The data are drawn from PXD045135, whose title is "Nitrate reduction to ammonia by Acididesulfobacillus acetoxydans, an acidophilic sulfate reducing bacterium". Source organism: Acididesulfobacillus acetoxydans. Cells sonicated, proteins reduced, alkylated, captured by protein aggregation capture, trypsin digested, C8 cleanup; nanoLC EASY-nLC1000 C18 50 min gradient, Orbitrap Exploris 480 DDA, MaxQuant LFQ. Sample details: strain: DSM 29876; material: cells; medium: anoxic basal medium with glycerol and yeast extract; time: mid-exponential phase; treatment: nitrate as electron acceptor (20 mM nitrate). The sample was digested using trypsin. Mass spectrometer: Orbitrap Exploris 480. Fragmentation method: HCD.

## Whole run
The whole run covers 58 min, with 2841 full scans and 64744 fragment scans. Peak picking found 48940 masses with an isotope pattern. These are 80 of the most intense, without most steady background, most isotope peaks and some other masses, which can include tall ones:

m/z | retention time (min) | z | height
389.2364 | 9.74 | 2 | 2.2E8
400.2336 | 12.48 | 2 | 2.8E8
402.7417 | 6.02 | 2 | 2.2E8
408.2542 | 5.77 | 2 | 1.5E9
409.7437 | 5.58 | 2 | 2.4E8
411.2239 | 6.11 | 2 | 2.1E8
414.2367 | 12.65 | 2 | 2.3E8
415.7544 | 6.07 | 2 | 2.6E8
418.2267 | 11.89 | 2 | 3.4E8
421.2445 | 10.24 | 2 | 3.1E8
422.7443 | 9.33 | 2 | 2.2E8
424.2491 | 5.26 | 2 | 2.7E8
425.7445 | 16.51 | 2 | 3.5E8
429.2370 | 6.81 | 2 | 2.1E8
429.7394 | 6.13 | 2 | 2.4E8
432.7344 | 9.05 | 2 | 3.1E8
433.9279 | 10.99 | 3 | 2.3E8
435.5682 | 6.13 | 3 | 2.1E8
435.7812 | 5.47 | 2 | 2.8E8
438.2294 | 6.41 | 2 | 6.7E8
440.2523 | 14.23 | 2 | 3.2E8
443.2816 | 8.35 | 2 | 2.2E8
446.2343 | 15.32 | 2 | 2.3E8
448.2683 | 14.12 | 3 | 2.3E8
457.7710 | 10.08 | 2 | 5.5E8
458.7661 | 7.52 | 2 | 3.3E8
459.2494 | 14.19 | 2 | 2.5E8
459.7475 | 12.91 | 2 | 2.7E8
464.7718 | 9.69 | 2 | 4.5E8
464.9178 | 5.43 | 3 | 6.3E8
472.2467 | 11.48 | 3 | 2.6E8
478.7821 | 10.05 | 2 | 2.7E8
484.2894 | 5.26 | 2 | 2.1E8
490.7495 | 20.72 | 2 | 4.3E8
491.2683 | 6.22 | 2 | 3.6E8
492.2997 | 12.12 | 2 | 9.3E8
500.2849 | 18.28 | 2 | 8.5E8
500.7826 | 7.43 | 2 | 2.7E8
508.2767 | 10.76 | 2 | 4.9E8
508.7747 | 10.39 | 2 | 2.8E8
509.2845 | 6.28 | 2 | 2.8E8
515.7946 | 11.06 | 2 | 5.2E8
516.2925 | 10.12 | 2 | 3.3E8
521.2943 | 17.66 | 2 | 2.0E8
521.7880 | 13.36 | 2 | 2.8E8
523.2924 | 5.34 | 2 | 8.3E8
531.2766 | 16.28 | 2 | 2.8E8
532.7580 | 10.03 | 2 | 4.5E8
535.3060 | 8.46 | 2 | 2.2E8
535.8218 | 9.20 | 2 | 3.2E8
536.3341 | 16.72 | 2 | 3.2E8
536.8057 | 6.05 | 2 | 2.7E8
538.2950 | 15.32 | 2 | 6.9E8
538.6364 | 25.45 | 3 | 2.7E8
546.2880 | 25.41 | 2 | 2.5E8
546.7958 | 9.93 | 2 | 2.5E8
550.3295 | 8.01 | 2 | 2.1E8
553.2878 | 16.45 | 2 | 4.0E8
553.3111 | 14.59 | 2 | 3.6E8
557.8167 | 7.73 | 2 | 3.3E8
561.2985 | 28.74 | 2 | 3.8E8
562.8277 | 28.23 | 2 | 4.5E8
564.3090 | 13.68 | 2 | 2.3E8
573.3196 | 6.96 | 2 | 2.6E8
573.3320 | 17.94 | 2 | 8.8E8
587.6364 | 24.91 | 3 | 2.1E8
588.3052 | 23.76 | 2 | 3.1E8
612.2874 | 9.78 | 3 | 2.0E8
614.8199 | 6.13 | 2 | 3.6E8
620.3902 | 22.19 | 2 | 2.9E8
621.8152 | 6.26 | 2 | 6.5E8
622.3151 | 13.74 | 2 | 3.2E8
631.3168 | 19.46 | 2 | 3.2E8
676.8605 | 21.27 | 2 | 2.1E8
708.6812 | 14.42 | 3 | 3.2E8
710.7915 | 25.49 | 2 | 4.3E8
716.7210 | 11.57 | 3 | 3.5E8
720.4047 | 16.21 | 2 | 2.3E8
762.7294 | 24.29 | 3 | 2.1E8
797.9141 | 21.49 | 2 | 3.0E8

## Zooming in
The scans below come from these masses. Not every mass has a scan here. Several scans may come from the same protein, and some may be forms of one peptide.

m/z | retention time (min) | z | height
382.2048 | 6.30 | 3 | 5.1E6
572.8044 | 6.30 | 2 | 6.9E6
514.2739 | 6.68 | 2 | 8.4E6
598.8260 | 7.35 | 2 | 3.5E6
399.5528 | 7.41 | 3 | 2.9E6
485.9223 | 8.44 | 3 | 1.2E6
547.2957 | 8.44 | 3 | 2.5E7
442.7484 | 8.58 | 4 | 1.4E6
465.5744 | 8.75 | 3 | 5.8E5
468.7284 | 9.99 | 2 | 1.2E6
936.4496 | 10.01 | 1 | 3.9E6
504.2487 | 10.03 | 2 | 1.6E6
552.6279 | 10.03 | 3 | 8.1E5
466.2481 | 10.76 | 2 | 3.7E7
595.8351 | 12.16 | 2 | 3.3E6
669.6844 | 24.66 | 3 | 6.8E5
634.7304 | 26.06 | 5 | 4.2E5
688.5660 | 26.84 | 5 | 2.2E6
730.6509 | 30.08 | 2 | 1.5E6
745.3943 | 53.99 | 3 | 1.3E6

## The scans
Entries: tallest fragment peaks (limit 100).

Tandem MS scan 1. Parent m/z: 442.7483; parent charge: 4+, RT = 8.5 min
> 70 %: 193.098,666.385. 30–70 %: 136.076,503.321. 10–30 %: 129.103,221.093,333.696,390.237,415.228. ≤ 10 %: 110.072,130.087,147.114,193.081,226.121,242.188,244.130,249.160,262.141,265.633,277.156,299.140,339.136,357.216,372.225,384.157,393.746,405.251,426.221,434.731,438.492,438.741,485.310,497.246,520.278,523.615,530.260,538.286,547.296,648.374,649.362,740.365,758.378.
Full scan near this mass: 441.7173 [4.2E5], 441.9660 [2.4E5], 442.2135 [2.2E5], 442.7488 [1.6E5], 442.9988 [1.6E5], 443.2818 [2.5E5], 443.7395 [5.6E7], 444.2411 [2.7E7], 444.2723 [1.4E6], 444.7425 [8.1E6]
Candidate: KALLRPVGEHHPEER
Estimated confidence: 0.60
Other contenders: other (0.40)
Interpreted peaks: imm(H) (110.072); y4^2 (265.633); parent-NH3^4 (438.492); parent-NH3^4+i (438.741); y13^3 (523.615); y4 (530.260); y14^3 (547.296)
Another precursor seems to contribute: GYYLKDK, 2+, precursor 443.74. Ions: y1 (147.114); b2 (221.093); y2 (262.141); b3 (384.157); y3 (390.237); y4 (503.321); y5 (666.385); b6 (740.365)

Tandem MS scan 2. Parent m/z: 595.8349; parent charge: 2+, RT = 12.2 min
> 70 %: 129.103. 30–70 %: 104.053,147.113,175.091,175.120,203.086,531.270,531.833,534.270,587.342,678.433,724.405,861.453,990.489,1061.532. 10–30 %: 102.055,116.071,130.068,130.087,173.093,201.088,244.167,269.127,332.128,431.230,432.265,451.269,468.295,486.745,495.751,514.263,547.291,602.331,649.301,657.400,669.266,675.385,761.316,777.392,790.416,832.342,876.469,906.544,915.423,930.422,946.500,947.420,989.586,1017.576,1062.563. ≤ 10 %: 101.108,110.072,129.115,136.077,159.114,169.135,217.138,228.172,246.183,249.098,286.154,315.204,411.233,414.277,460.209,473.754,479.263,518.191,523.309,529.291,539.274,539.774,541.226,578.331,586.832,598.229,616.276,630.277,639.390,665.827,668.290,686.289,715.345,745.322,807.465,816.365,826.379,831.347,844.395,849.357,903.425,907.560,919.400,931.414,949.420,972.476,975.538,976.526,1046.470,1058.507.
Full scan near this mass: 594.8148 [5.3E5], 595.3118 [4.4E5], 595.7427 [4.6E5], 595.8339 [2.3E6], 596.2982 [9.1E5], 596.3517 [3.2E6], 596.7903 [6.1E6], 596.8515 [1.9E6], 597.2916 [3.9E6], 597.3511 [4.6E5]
Candidate: KSVVKDPFDR
Estimated confidence: 0.99
Interpreted peaks: a1 (101.108); imm(R) (129.115); y1 (175.120); b3 (315.204); b4 (414.277); b8^2 (451.269); y8-H2O^2 (479.263); y4 (534.270); parent-H2O^2 (586.832); b6-H2O (639.390); y5 (649.301); b6 (657.400); y6 (777.392); y7 (876.469); y8 (975.538); y9 (1062.563)

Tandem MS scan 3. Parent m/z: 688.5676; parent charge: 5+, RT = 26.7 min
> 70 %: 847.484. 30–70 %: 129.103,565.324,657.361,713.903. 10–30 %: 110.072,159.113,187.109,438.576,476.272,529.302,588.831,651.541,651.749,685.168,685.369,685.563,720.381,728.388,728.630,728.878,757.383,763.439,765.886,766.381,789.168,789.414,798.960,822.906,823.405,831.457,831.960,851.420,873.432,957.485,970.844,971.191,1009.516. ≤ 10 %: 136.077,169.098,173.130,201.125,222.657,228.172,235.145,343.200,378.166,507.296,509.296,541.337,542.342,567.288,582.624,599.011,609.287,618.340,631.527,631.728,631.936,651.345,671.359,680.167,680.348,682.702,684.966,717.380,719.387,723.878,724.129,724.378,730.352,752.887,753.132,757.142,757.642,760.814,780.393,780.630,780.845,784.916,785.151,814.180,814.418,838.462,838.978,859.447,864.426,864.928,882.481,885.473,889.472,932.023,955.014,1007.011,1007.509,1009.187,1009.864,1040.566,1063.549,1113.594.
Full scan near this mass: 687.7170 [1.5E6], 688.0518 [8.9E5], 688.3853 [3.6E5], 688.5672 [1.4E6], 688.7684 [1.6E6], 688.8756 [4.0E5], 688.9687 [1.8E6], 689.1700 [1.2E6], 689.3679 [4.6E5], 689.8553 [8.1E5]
Candidate: SVVKDPFDRVNTGDNTPAVIHYNIVAGDRIR
Estimated confidence: 0.90
Interpreted peaks: imm(H) (110.072); imm(Y) (136.077); a2 (159.113); b2-H2O (169.098); b2 (187.109); y3^2 (222.657); int(VK) (228.172); int(VKD) (343.200); y11^3 (438.576); y12^3 (476.272); y9^2 (507.296); y13^3 (509.296); b5 (529.302); y15^3 (565.324); b16^3 (582.624); y10^2 (588.831); y16^3 (599.011); y29^5 (651.345); y29^5+i (651.541); y11^2 (657.361); parent-H2O^5 (684.966); parent-NH3^5 (685.168); parent-NH3^5+i (685.369); parent-NH3^5+2i (685.563); y12^2 (713.903); y13^2 (763.439); b14^2 (765.886); b14^2+i (766.381); y14^2 (798.960); b15^2 (822.906); b15^2+i (823.405); y15-NH3^2 (838.978); y15^2 (847.484); b16-H2O^2 (864.426); b16-H2O^2+i (864.928); b16^2 (873.432); y24^3 (889.472); b18^2 (957.485); y26^3 (970.844); b19^2 (1007.011); b19^2+i (1007.509); y27^3 (1009.187); y27^3+i (1009.516); b20^2 (1063.549)

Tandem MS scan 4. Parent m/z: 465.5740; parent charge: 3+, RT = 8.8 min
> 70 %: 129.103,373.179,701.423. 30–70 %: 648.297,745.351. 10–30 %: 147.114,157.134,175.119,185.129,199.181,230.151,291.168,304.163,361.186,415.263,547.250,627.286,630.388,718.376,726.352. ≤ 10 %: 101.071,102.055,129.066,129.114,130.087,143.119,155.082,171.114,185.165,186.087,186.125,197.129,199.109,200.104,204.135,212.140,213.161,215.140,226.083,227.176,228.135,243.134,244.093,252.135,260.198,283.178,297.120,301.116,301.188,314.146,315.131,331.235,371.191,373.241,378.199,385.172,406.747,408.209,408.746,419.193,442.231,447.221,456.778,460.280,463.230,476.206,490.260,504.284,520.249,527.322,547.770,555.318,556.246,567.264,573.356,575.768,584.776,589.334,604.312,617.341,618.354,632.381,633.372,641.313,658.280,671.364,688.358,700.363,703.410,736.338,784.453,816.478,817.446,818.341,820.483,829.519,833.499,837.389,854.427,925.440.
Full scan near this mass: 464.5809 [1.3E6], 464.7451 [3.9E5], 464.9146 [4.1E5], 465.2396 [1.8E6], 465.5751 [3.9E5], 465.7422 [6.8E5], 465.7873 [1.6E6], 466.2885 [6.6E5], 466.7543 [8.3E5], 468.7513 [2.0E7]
Candidate: LIENAQVAHDER
Estimated confidence: 0.90
Interpreted peaks: imm(Q) (101.071); imm(E) (102.055); imm(R) (129.114); y1 (175.119); a2 (199.181); b2 (227.176); y2 (304.163); y5^2 (314.146); y3 (419.193); y8^2 (463.230); y9^2 (520.249); y4 (556.246); y10-H2O^2 (575.768); y10^2 (584.776); y5 (627.286); y11^2 (641.313); y6 (726.352); y7-NH3 (837.389); y7 (854.427); y8 (925.440)
Another precursor seems to contribute: TKAGIEALK, 2+, precursor 465.79. Ions: y1 (147.114); b2 (230.151); y2 (260.198); b3 (301.188); y3 (331.235); y4 (460.280); y7 (701.423); b8 (784.453); y8 (829.519)

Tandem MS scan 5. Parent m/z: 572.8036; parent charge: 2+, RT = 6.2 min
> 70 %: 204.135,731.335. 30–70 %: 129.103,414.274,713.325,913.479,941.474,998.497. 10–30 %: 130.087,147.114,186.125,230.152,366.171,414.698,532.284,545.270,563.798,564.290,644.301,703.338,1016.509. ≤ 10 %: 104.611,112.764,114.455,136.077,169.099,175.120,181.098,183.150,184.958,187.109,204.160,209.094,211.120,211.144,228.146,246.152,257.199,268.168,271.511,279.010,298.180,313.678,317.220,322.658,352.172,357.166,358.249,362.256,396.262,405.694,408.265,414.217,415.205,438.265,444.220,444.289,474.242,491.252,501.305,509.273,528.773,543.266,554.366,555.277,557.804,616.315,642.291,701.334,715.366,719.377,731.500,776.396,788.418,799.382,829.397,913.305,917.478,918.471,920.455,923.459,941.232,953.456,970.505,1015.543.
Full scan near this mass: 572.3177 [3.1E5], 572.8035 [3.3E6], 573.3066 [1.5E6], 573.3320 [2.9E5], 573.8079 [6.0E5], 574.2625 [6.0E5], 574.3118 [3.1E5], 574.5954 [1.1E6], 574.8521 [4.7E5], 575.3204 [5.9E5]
Candidate: ARESEASPLGK
Estimated confidence: 0.99
Interpreted peaks: y1-H2O (129.103); y1-NH3 (130.087); y1 (147.114); int(PL-CO) (183.150); y2-H2O (186.125); y2-NH3 (187.109); y2 (204.135); b2-NH3 (211.120); int(PL) (211.144); b2 (228.146); int(PLG) (268.168); int(SPL) (298.180); y3 (317.220); b6^2 (322.658); b7-H2O^2 (357.166); b7^2 (366.171); y4-H2O (396.262); b8-H2O^2 (405.694); y4 (414.274); b8^2 (414.698); b4 (444.220); y5 (501.305); y10-NH3^2 (528.773); parent-H2O^2 (563.798); parent-NH3^2 (564.290); b6 (644.301); a7 (703.338); b7-H2O (713.325); b7 (731.335); y8 (788.418); a9 (913.479); b9-H2O (923.459); b9 (941.474); a10 (970.505); b10 (998.497)

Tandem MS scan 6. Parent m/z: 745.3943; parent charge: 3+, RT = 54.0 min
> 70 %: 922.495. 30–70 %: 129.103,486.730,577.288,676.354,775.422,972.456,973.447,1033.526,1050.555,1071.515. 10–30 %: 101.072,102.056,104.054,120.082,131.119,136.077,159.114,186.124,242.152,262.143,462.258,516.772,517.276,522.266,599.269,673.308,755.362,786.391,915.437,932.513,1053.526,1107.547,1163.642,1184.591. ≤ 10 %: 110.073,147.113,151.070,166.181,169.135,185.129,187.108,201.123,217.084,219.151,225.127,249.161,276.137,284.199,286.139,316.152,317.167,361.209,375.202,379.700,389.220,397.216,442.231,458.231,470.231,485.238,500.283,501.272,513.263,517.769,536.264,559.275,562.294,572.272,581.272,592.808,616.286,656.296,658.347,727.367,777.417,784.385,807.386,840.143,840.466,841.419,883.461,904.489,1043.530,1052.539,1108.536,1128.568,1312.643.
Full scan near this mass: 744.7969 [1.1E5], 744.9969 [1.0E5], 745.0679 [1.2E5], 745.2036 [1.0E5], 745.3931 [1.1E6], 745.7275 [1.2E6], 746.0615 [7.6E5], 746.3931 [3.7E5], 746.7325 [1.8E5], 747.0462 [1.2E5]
Candidate: MGKPSDGLEGVLQFVVDTVDK
Estimated confidence: 0.90
Interpreted peaks: imm(Q) (101.072); imm(E) (102.056); imm(M) (104.054); imm(F) (120.082); y1-H2O (129.103); y1 (147.113); int(GK) (186.124); int(TV) (201.123); int(DT) (217.084); int(LQ) (242.152); y2 (262.143); int(QF) (276.137); int(VDT) (316.152); b3 (317.167); y3 (361.209); int(QFV) (375.202); y7-NH3^2 (379.700); int(LQF) (389.220); y4 (462.258); int(PSDGL) (470.231); b10^2 (486.730); y9-H2O^2 (516.772); y9-NH3^2 (517.276); b11^2 (536.264); y5-H2O (559.275); y5 (577.288); b12^2 (592.808); int(PSDGLE) (599.269); b6 (616.286); y6-H2O (658.347); b7 (673.308); y6 (676.354); y7 (775.422); b8 (786.391); y8-H2O (904.489); b9 (915.437); y8 (922.495); b10 (972.456); y9-NH3 (1033.526); y20-NH3^2 (1043.530); y9 (1050.555); b11-H2O (1053.526); b11 (1071.515); y10 (1163.642); b12 (1184.591); b13 (1312.643)

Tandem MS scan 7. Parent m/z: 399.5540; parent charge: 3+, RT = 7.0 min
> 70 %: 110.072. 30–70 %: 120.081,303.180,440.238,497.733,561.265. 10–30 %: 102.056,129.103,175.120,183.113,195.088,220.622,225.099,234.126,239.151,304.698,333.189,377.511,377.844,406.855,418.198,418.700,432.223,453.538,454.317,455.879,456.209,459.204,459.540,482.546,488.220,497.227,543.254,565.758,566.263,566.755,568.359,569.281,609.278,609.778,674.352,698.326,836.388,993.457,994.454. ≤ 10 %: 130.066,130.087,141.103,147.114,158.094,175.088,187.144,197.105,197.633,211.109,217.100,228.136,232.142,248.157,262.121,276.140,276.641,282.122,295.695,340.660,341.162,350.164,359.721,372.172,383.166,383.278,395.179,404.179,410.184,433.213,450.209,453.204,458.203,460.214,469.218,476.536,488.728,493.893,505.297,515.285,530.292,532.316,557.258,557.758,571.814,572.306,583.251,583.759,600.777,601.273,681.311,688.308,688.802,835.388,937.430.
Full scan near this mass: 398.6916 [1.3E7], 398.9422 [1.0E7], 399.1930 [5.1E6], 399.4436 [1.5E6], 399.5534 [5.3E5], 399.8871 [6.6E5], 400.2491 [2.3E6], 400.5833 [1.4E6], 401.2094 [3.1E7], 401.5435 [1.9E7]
Candidate: HKGVTLEGREA
Estimated confidence: 0.90
Interpreted peaks: imm(E) (102.056); imm(H) (110.072); y4 (432.223); b5-H2O (505.297); y10^2 (530.292); y5-H2O (543.254); y5 (561.265); y6 (674.352)
Another precursor seems to contribute: LNFSHGTHEEHGAR, 4+, precursor 398.69. Ions: y1 (175.120); b2 (228.136); y3 (303.180); y4 (440.238); y5 (569.281); y6 (698.326)

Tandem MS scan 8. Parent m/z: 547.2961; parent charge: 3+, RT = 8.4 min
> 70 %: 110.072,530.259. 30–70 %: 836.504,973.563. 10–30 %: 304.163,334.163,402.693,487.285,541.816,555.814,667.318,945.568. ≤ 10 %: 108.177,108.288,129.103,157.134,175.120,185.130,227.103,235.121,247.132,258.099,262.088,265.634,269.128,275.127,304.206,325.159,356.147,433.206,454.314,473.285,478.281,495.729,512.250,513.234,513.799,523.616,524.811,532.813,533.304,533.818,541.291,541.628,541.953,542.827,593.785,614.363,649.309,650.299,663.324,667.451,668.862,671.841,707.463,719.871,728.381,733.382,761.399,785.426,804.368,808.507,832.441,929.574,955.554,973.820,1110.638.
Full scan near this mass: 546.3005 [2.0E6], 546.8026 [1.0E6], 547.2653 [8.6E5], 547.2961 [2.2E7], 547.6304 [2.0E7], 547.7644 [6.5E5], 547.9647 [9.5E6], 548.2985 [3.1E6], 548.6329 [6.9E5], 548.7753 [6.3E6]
Candidate: ALLRPVGEHHPEER
Estimated confidence: 0.99
Interpreted peaks: imm(H) (110.072); a2 (157.134); y1 (175.120); b2 (185.130); int(PE) (227.103); int(HP) (235.121); int(HH-CO) (247.132); y4^2 (265.634); int(HH) (275.127); y2 (304.163); y5-H2O^2 (325.159); y5^2 (334.163); int(PEE) (356.147); y6^2 (402.693); y3 (433.206); b4 (454.314); b9-H2O^2 (478.281); b9^2 (487.285); y8^2 (495.729); y4-H2O (512.250); y4-NH3 (513.234); y13^3 (523.616); y4 (530.259); parent-H2O^3 (541.291); parent-NH3^3 (541.628); b10^2 (555.814); y10^2 (593.785); y5-H2O (649.309); y5-NH3 (650.299); y11-NH3^2 (663.324); y5 (667.318); b12^2 (668.862); y11^2 (671.841); b7 (707.463); y12-NH3^2 (719.871); y12^2 (728.381); b13^2 (733.382); y6 (804.368); a8 (808.507); b8 (836.504); a9 (945.568); b9-H2O (955.554); b9 (973.563)

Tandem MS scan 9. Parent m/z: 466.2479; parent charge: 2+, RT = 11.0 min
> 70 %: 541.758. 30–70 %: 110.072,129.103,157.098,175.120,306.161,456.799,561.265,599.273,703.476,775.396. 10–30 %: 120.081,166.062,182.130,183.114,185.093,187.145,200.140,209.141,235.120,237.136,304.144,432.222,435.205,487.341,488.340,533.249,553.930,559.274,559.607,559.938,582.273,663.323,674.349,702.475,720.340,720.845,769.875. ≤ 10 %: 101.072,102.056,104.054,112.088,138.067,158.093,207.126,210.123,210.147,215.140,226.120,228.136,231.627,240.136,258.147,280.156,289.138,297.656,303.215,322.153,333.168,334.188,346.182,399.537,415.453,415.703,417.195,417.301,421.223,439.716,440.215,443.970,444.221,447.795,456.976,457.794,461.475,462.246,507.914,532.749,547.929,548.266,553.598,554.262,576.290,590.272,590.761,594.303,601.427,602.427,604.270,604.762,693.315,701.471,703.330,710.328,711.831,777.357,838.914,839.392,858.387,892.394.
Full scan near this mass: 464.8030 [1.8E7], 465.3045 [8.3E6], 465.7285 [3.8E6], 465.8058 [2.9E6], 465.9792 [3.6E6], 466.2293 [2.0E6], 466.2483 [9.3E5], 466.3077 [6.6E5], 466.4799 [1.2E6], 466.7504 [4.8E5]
Against scan 7, the neutral mass is about 265.16 Da lighter. The peaks in common include that scan's y4, y5 and y6.
Candidate: GVTLEGREA
Estimated confidence: 0.98
Interpreted peaks: imm(E) (102.056); imm(R-NH3) (112.088); a2 (129.103); b2 (157.098); b3-H2O (240.136); b3 (258.147); y4 (432.222); y5 (561.265); y6 (674.349); y7 (775.396)
Another precursor seems to contribute: SPHVNKDSREQFEMR, 4+, precursor 465.73. Ions: y1 (175.120); b2 (185.093); y2 (306.161); b3 (322.153); b4 (421.223); y3 (435.205); y4 (582.273); y5 (710.328)

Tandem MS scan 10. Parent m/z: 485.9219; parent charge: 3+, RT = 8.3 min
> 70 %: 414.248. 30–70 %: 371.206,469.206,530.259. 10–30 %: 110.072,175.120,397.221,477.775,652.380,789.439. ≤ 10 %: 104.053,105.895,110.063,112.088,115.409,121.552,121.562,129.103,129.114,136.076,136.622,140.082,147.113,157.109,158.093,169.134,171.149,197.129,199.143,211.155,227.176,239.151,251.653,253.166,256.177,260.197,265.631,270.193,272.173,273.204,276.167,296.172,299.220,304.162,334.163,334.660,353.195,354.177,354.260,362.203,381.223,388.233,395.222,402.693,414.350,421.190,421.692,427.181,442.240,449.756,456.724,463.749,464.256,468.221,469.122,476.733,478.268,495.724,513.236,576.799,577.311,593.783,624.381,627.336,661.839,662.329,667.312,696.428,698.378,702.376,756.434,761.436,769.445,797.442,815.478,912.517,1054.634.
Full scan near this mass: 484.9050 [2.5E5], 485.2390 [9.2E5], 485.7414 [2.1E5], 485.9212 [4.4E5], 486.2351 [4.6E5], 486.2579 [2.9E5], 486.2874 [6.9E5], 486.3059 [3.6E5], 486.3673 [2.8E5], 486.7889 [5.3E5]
Against scan 8, the neutral mass is about 184.12 Da lighter. The two peak together, so the shorter may have broken off the longer in the ion source. Shared peaks include scan 8's y2, y4, y4^2, y5, y5^2, y6^2, y8^2 and y10^2. Shifted by that mass, divided by the ion's charge: scan 8's b4 to 270.193 (b2 here), b8 to 652.380 (b6 here), b9 to 789.439 (b7 here), b9^2 to 395.222 (b7^2 here), b10^2 to 463.749 (b8^2 here).
Candidate: LRPVGEHHPEER
Estimated confidence: 0.99
Interpreted peaks: imm(H) (110.072); imm(R-NH3) (112.088); imm(R) (129.114); y1-H2O (157.109); y1-NH3 (158.093); y1 (175.120); b2-NH3 (253.166); y4^2 (265.631); b2 (270.193); y2 (304.162); y5^2 (334.163); b7^2 (395.222); y6^2 (402.693); b8^2 (463.749); y8^2 (495.724); y4-NH3 (513.236); y4 (530.259); b10^2 (576.799); y10^2 (593.783); a6 (624.381); b6 (652.380); y5 (667.312); b7 (789.439)

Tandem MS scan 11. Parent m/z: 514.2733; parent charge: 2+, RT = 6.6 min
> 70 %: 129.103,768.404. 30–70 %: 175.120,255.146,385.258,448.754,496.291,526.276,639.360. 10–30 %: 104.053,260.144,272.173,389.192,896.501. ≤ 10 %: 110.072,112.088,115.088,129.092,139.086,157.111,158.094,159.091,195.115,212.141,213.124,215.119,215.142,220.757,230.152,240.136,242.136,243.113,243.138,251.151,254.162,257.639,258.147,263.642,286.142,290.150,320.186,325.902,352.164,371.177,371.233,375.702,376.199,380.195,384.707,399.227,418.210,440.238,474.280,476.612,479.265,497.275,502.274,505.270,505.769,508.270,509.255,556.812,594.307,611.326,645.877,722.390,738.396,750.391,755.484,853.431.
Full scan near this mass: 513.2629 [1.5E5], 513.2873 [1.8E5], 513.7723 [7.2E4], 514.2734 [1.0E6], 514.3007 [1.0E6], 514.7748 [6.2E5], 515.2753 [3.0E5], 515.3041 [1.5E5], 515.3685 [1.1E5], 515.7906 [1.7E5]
Candidate: MKEIHVDR
Estimated confidence: 0.99
Interpreted peaks: imm(M) (104.053); imm(H) (110.072); imm(R-NH3) (112.088); y1-H2O (157.111); y1-NH3 (158.094); y1 (175.120); int(KE-CO) (230.152); int(KE-H2O) (240.136); b2-H2O (242.136); int(IH) (251.151); int(KE) (258.147); b2 (260.144); y4^2 (263.642); y2 (290.150); y5^2 (320.186); int(HVD) (352.164); b3-H2O (371.177); int(KEI) (371.233); y6-H2O^2 (375.702); int(EIH) (380.195); y6^2 (384.707); b3 (389.192); b7-H2O^2 (418.210); y7-NH3^2 (440.238); y7^2 (448.754); a4 (474.280); int(EIHV) (479.265); b4 (502.274); parent-H2O^2 (505.270); y4-H2O (508.270); y4-NH3 (509.255); y4 (526.276); y5 (639.360); b6 (738.396); y6-H2O (750.391); y6 (768.404); b7 (853.431); y7 (896.501)

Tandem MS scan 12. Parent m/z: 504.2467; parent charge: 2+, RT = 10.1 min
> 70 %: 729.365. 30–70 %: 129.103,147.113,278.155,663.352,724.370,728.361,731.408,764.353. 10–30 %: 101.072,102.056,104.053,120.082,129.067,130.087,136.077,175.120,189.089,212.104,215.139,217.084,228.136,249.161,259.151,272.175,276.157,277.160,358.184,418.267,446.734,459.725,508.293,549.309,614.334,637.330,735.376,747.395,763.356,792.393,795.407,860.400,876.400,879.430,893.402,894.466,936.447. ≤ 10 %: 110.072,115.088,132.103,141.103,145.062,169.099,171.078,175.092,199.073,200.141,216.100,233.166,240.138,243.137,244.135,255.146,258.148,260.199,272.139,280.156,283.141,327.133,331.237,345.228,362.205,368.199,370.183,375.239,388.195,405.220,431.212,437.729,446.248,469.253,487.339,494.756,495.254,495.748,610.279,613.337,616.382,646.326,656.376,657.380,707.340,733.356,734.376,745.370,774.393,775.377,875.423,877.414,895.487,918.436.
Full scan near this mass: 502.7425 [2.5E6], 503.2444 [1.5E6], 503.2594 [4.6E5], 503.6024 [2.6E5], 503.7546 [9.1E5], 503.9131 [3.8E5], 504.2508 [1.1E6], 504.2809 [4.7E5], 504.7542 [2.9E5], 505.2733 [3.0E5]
Candidate: AGSENMSALK
Estimated confidence: 0.99
Interpreted peaks: a2 (101.072); imm(E) (102.056); imm(M) (104.053); b2 (129.067); y1-H2O (129.103); y1-NH3 (130.087); y1 (147.113); b3 (216.100); y2 (260.199); b4-H2O (327.133); y3 (331.237); y4 (418.267); y8-H2O^2 (431.212); y9-H2O^2 (459.725); y5 (549.309); y6-NH3 (646.326); y6 (663.352); y7-H2O (774.393); y7-NH3 (775.377); y7 (792.393); y8 (879.430); y9-H2O (918.436); y9 (936.447)

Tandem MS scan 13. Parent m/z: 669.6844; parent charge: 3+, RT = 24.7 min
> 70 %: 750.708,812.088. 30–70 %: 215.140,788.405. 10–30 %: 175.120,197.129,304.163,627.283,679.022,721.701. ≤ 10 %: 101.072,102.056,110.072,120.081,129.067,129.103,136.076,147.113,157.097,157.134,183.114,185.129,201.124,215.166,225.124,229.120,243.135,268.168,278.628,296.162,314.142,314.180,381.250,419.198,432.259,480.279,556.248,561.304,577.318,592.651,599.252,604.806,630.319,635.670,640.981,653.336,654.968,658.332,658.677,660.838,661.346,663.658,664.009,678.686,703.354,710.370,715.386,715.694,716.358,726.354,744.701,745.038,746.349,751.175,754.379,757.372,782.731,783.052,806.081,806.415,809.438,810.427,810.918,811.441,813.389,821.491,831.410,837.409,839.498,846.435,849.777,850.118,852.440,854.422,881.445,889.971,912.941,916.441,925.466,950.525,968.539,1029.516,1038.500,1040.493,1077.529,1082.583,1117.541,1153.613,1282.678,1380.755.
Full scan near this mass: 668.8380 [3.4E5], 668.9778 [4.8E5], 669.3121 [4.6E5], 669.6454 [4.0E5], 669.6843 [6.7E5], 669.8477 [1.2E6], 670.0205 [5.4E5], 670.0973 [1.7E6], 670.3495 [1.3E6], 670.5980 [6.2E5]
Relative to scan 4, the neutral mass is about 612.33 Da heavier. The peaks in common include scan 4's y1, y2, y4, y5, y5^2, y6 and y7. Moved by the same mass: scan 4's b2 to 839.498 (b7 here).
Candidate: EVLDRLIENAQVAHDER
Estimated confidence: 0.99
Interpreted peaks: imm(Q) (101.072); a1 (102.056); imm(H) (110.072); y1 (175.120); a2 (201.124); b2 (229.120); y4^2 (278.628); y2 (304.163); y5^2 (314.142); y7-NH3^2 (419.198); y4 (556.248); b10^2 (577.318); y5 (627.283); parent-NH3^3 (664.009); y6 (726.354); b7-H2O (821.491); b7 (839.498); b15^2 (852.440); y7 (854.422); y15-NH3^2 (881.445); y15^2 (889.971); y8 (925.466); b8-H2O (950.525); b8 (968.539); b9 (1082.583); b10 (1153.613); b12 (1380.755)

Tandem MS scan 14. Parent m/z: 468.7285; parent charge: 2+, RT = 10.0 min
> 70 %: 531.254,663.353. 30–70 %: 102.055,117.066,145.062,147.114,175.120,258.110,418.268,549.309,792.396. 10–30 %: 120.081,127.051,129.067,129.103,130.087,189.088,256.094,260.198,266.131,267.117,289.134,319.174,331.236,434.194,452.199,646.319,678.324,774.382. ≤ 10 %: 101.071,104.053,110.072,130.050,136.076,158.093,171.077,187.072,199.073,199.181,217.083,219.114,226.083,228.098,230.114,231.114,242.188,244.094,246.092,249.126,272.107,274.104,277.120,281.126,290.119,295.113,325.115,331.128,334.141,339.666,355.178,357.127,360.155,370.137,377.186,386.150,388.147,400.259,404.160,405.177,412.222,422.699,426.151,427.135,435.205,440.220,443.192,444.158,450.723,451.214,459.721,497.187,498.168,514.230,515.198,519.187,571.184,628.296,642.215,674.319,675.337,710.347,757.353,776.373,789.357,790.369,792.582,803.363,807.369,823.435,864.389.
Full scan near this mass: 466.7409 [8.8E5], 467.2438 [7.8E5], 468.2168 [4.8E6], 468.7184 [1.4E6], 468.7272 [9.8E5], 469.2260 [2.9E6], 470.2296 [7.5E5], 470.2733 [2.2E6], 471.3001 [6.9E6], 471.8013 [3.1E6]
Compared with scan 12, this peptide measures about 71.04 Da lighter. The peaks in common include that scan's y1, y2, y3, y4, y5, y6 and y7. Moved by the same mass: that scan's b3 to 145.062 (b2 here).
Candidate: GSENMSALK
Estimated confidence: 0.99
Interpreted peaks: imm(E) (102.055); imm(M) (104.053); a2 (117.066); b2-H2O (127.051); y1-H2O (129.103); y1-NH3 (130.087); b2 (145.062); y1 (147.114); y2-H2O (242.188); b3-H2O (256.094); y2 (260.198); int(MSA-H2O) (272.107); b3 (274.104); int(MSA) (290.119); int(SEN) (331.128); y3 (331.236); a4 (360.155); b4-H2O (370.137); b4 (388.147); y4-H2O (400.259); int(NMSA) (404.160); y4 (418.268); y8^2 (440.220); parent-H2O^2 (459.721); b5 (519.187); y5 (549.309); y6-NH3 (646.319); y6 (663.353); y7-H2O (774.382); y7 (792.396)

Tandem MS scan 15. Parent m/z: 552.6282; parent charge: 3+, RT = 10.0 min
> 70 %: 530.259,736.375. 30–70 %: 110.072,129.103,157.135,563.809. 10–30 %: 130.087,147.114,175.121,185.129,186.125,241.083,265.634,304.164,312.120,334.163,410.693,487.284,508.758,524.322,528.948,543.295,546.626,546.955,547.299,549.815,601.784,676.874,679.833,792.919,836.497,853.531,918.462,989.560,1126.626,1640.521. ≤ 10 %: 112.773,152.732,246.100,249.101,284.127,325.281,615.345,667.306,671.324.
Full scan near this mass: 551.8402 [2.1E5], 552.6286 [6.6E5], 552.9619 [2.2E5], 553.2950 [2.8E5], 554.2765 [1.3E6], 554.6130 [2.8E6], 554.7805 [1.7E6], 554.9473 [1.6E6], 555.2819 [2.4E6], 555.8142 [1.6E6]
Against scan 8, the neutral mass is about 16.00 Da heavier. Recurring here: scan 8's b2, b8, y1, y2, y4, y4^2 and y5^2. Shifted by that mass, divided by the ion's charge: scan 8's b9 to 989.560, b10^2 to 563.809, y6^2 to 410.693, y10^2 to 601.784, y11^2 to 679.833.
Candidate: ALLRPVGEH[Oxidation]HPEER
Estimated confidence: 0.90
Interpreted peaks: imm(H) (110.072); a2 (157.135); y1 (175.121); b2 (185.129); y4^2 (265.634); y2 (304.164); y5^2 (334.163); y6^2 (410.693); y13^3 (528.948); y4 (530.259); parent-H2O^3 (546.626); parent-NH3^3 (546.955); b10^2 (563.809); y10^2 (601.784); y11-NH3^2 (671.324); y11^2 (679.833); y12^2 (736.375); y13^2 (792.919); b8 (836.497); b9 (989.560); b10 (1126.626)

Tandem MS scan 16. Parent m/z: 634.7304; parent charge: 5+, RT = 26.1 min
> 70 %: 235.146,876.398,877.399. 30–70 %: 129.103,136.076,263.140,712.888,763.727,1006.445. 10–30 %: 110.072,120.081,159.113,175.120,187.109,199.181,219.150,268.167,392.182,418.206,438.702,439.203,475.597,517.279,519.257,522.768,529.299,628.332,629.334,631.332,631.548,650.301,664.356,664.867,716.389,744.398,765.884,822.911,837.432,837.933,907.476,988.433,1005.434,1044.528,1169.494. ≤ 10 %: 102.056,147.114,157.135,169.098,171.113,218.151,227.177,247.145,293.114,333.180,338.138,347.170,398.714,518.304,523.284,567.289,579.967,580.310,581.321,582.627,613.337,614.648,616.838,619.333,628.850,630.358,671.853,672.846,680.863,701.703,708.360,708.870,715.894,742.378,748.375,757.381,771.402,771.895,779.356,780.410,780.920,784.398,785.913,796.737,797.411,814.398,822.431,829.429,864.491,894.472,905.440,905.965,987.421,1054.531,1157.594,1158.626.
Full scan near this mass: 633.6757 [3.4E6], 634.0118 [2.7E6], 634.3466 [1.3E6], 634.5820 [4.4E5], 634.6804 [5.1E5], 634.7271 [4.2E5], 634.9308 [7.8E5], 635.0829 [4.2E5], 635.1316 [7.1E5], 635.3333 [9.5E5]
Relative to scan 3, the neutral mass is about 269.19 Da lighter. The peaks in common include that scan's b2, b5, b14^2, b15^2 and b16^3. Shifted by that mass, divided by the ion's charge: scan 3's y13^2 to 628.850 (y11^2 here), y14^2 to 664.356 (y12^2 here), y15^2 to 712.888 (y13^2 here), y15^3 to 475.597 (y13^3 here).
Candidate: SVVKDPFDRVNTGDNTPAVIHYNIVAGDR
Estimated confidence: 0.99
Interpreted peaks: imm(H) (110.072); imm(F) (120.081); imm(Y) (136.076); a2 (159.113); b2-H2O (169.098); y1 (175.120); b2 (187.109); b3-H2O (268.167); y3 (347.170); y4 (418.206); y13^3 (475.597); y5 (517.279); b9^2 (522.768); b5 (529.299); b16^3 (582.627); y6-NH3 (613.337); y11^2 (628.850); b11^2 (629.334); y6 (630.358); parent-NH3^5 (631.332); y12^2 (664.356); b13^2 (708.360); y13^2 (712.888); y7 (744.398); b14-NH3^2 (757.381); b14^2 (765.884); b15-NH3^2 (814.398); b15^2 (822.911); y8 (907.476); b9 (1044.528); b20-H2O^2 (1054.531); y10 (1157.594)

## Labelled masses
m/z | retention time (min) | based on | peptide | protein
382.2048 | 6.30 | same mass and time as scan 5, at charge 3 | ARESEASPLGK | Fumarate hydratase (A0A8S0W653)
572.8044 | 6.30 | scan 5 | ARESEASPLGK | Fumarate hydratase (A0A8S0W653)
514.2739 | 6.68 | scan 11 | MKEIHVDR | Fumarate hydratase (A0A8S0W653)
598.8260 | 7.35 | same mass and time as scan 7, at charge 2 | HKGVTLEGREA | Fumarate hydratase (A0A8S0W653)
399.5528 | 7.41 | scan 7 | HKGVTLEGREA | Fumarate hydratase (A0A8S0W653)
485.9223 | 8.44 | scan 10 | LRPVGEHHPEER | Fumarate hydratase (A0A8S0W653)
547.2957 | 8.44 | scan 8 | ALLRPVGEHHPEER | Fumarate hydratase (A0A8S0W653)
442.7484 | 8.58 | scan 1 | KALLRPVGEHHPEER (uncertain) | Fumarate hydratase (A0A8S0W653), if the peptide is right
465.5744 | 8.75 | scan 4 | LIENAQVAHDER | Fumarate hydratase (A0A8S0W653)
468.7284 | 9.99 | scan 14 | GSENMSALK | Fumarate hydratase (A0A8S0W653)
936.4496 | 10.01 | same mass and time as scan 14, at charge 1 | GSENMSALK | Fumarate hydratase (A0A8S0W653)
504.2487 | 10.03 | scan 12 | AGSENMSALK | Fumarate hydratase (A0A8S0W653)
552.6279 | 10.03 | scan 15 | ALLRPVGEH[Oxidation]HPEER | Fumarate hydratase (A0A8S0W653)
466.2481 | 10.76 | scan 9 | GVTLEGREA | Fumarate hydratase (A0A8S0W653)
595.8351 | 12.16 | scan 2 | KSVVKDPFDR | Fumarate hydratase (A0A8S0W653)
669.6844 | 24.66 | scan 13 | EVLDRLIENAQVAHDER | Fumarate hydratase (A0A8S0W653)
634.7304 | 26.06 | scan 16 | SVVKDPFDRVNTGDNTPAVIHYNIVAGDR | Fumarate hydratase (A0A8S0W653)
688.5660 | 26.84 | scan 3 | SVVKDPFDRVNTGDNTPAVIHYNIVAGDRIR | Fumarate hydratase (A0A8S0W653)
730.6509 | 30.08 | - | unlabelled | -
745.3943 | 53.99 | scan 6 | MGKPSDGLEGVLQFVVDTVDK | Fumarate hydratase (A0A8S0W653)

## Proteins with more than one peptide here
- Scans 2, 3, 4, 5, 6, 7, 8, 9, 10, 11, 12, 13, 14, 15 and 16: 14 peptides of Fumarate hydratase (DEACI_0125, A0A8S0W653). These scans cover residues 1-8, 35-62, 108-139, 147-177, 206-219 and 275-285 of its 285 residues. Scan 1 may belong here too.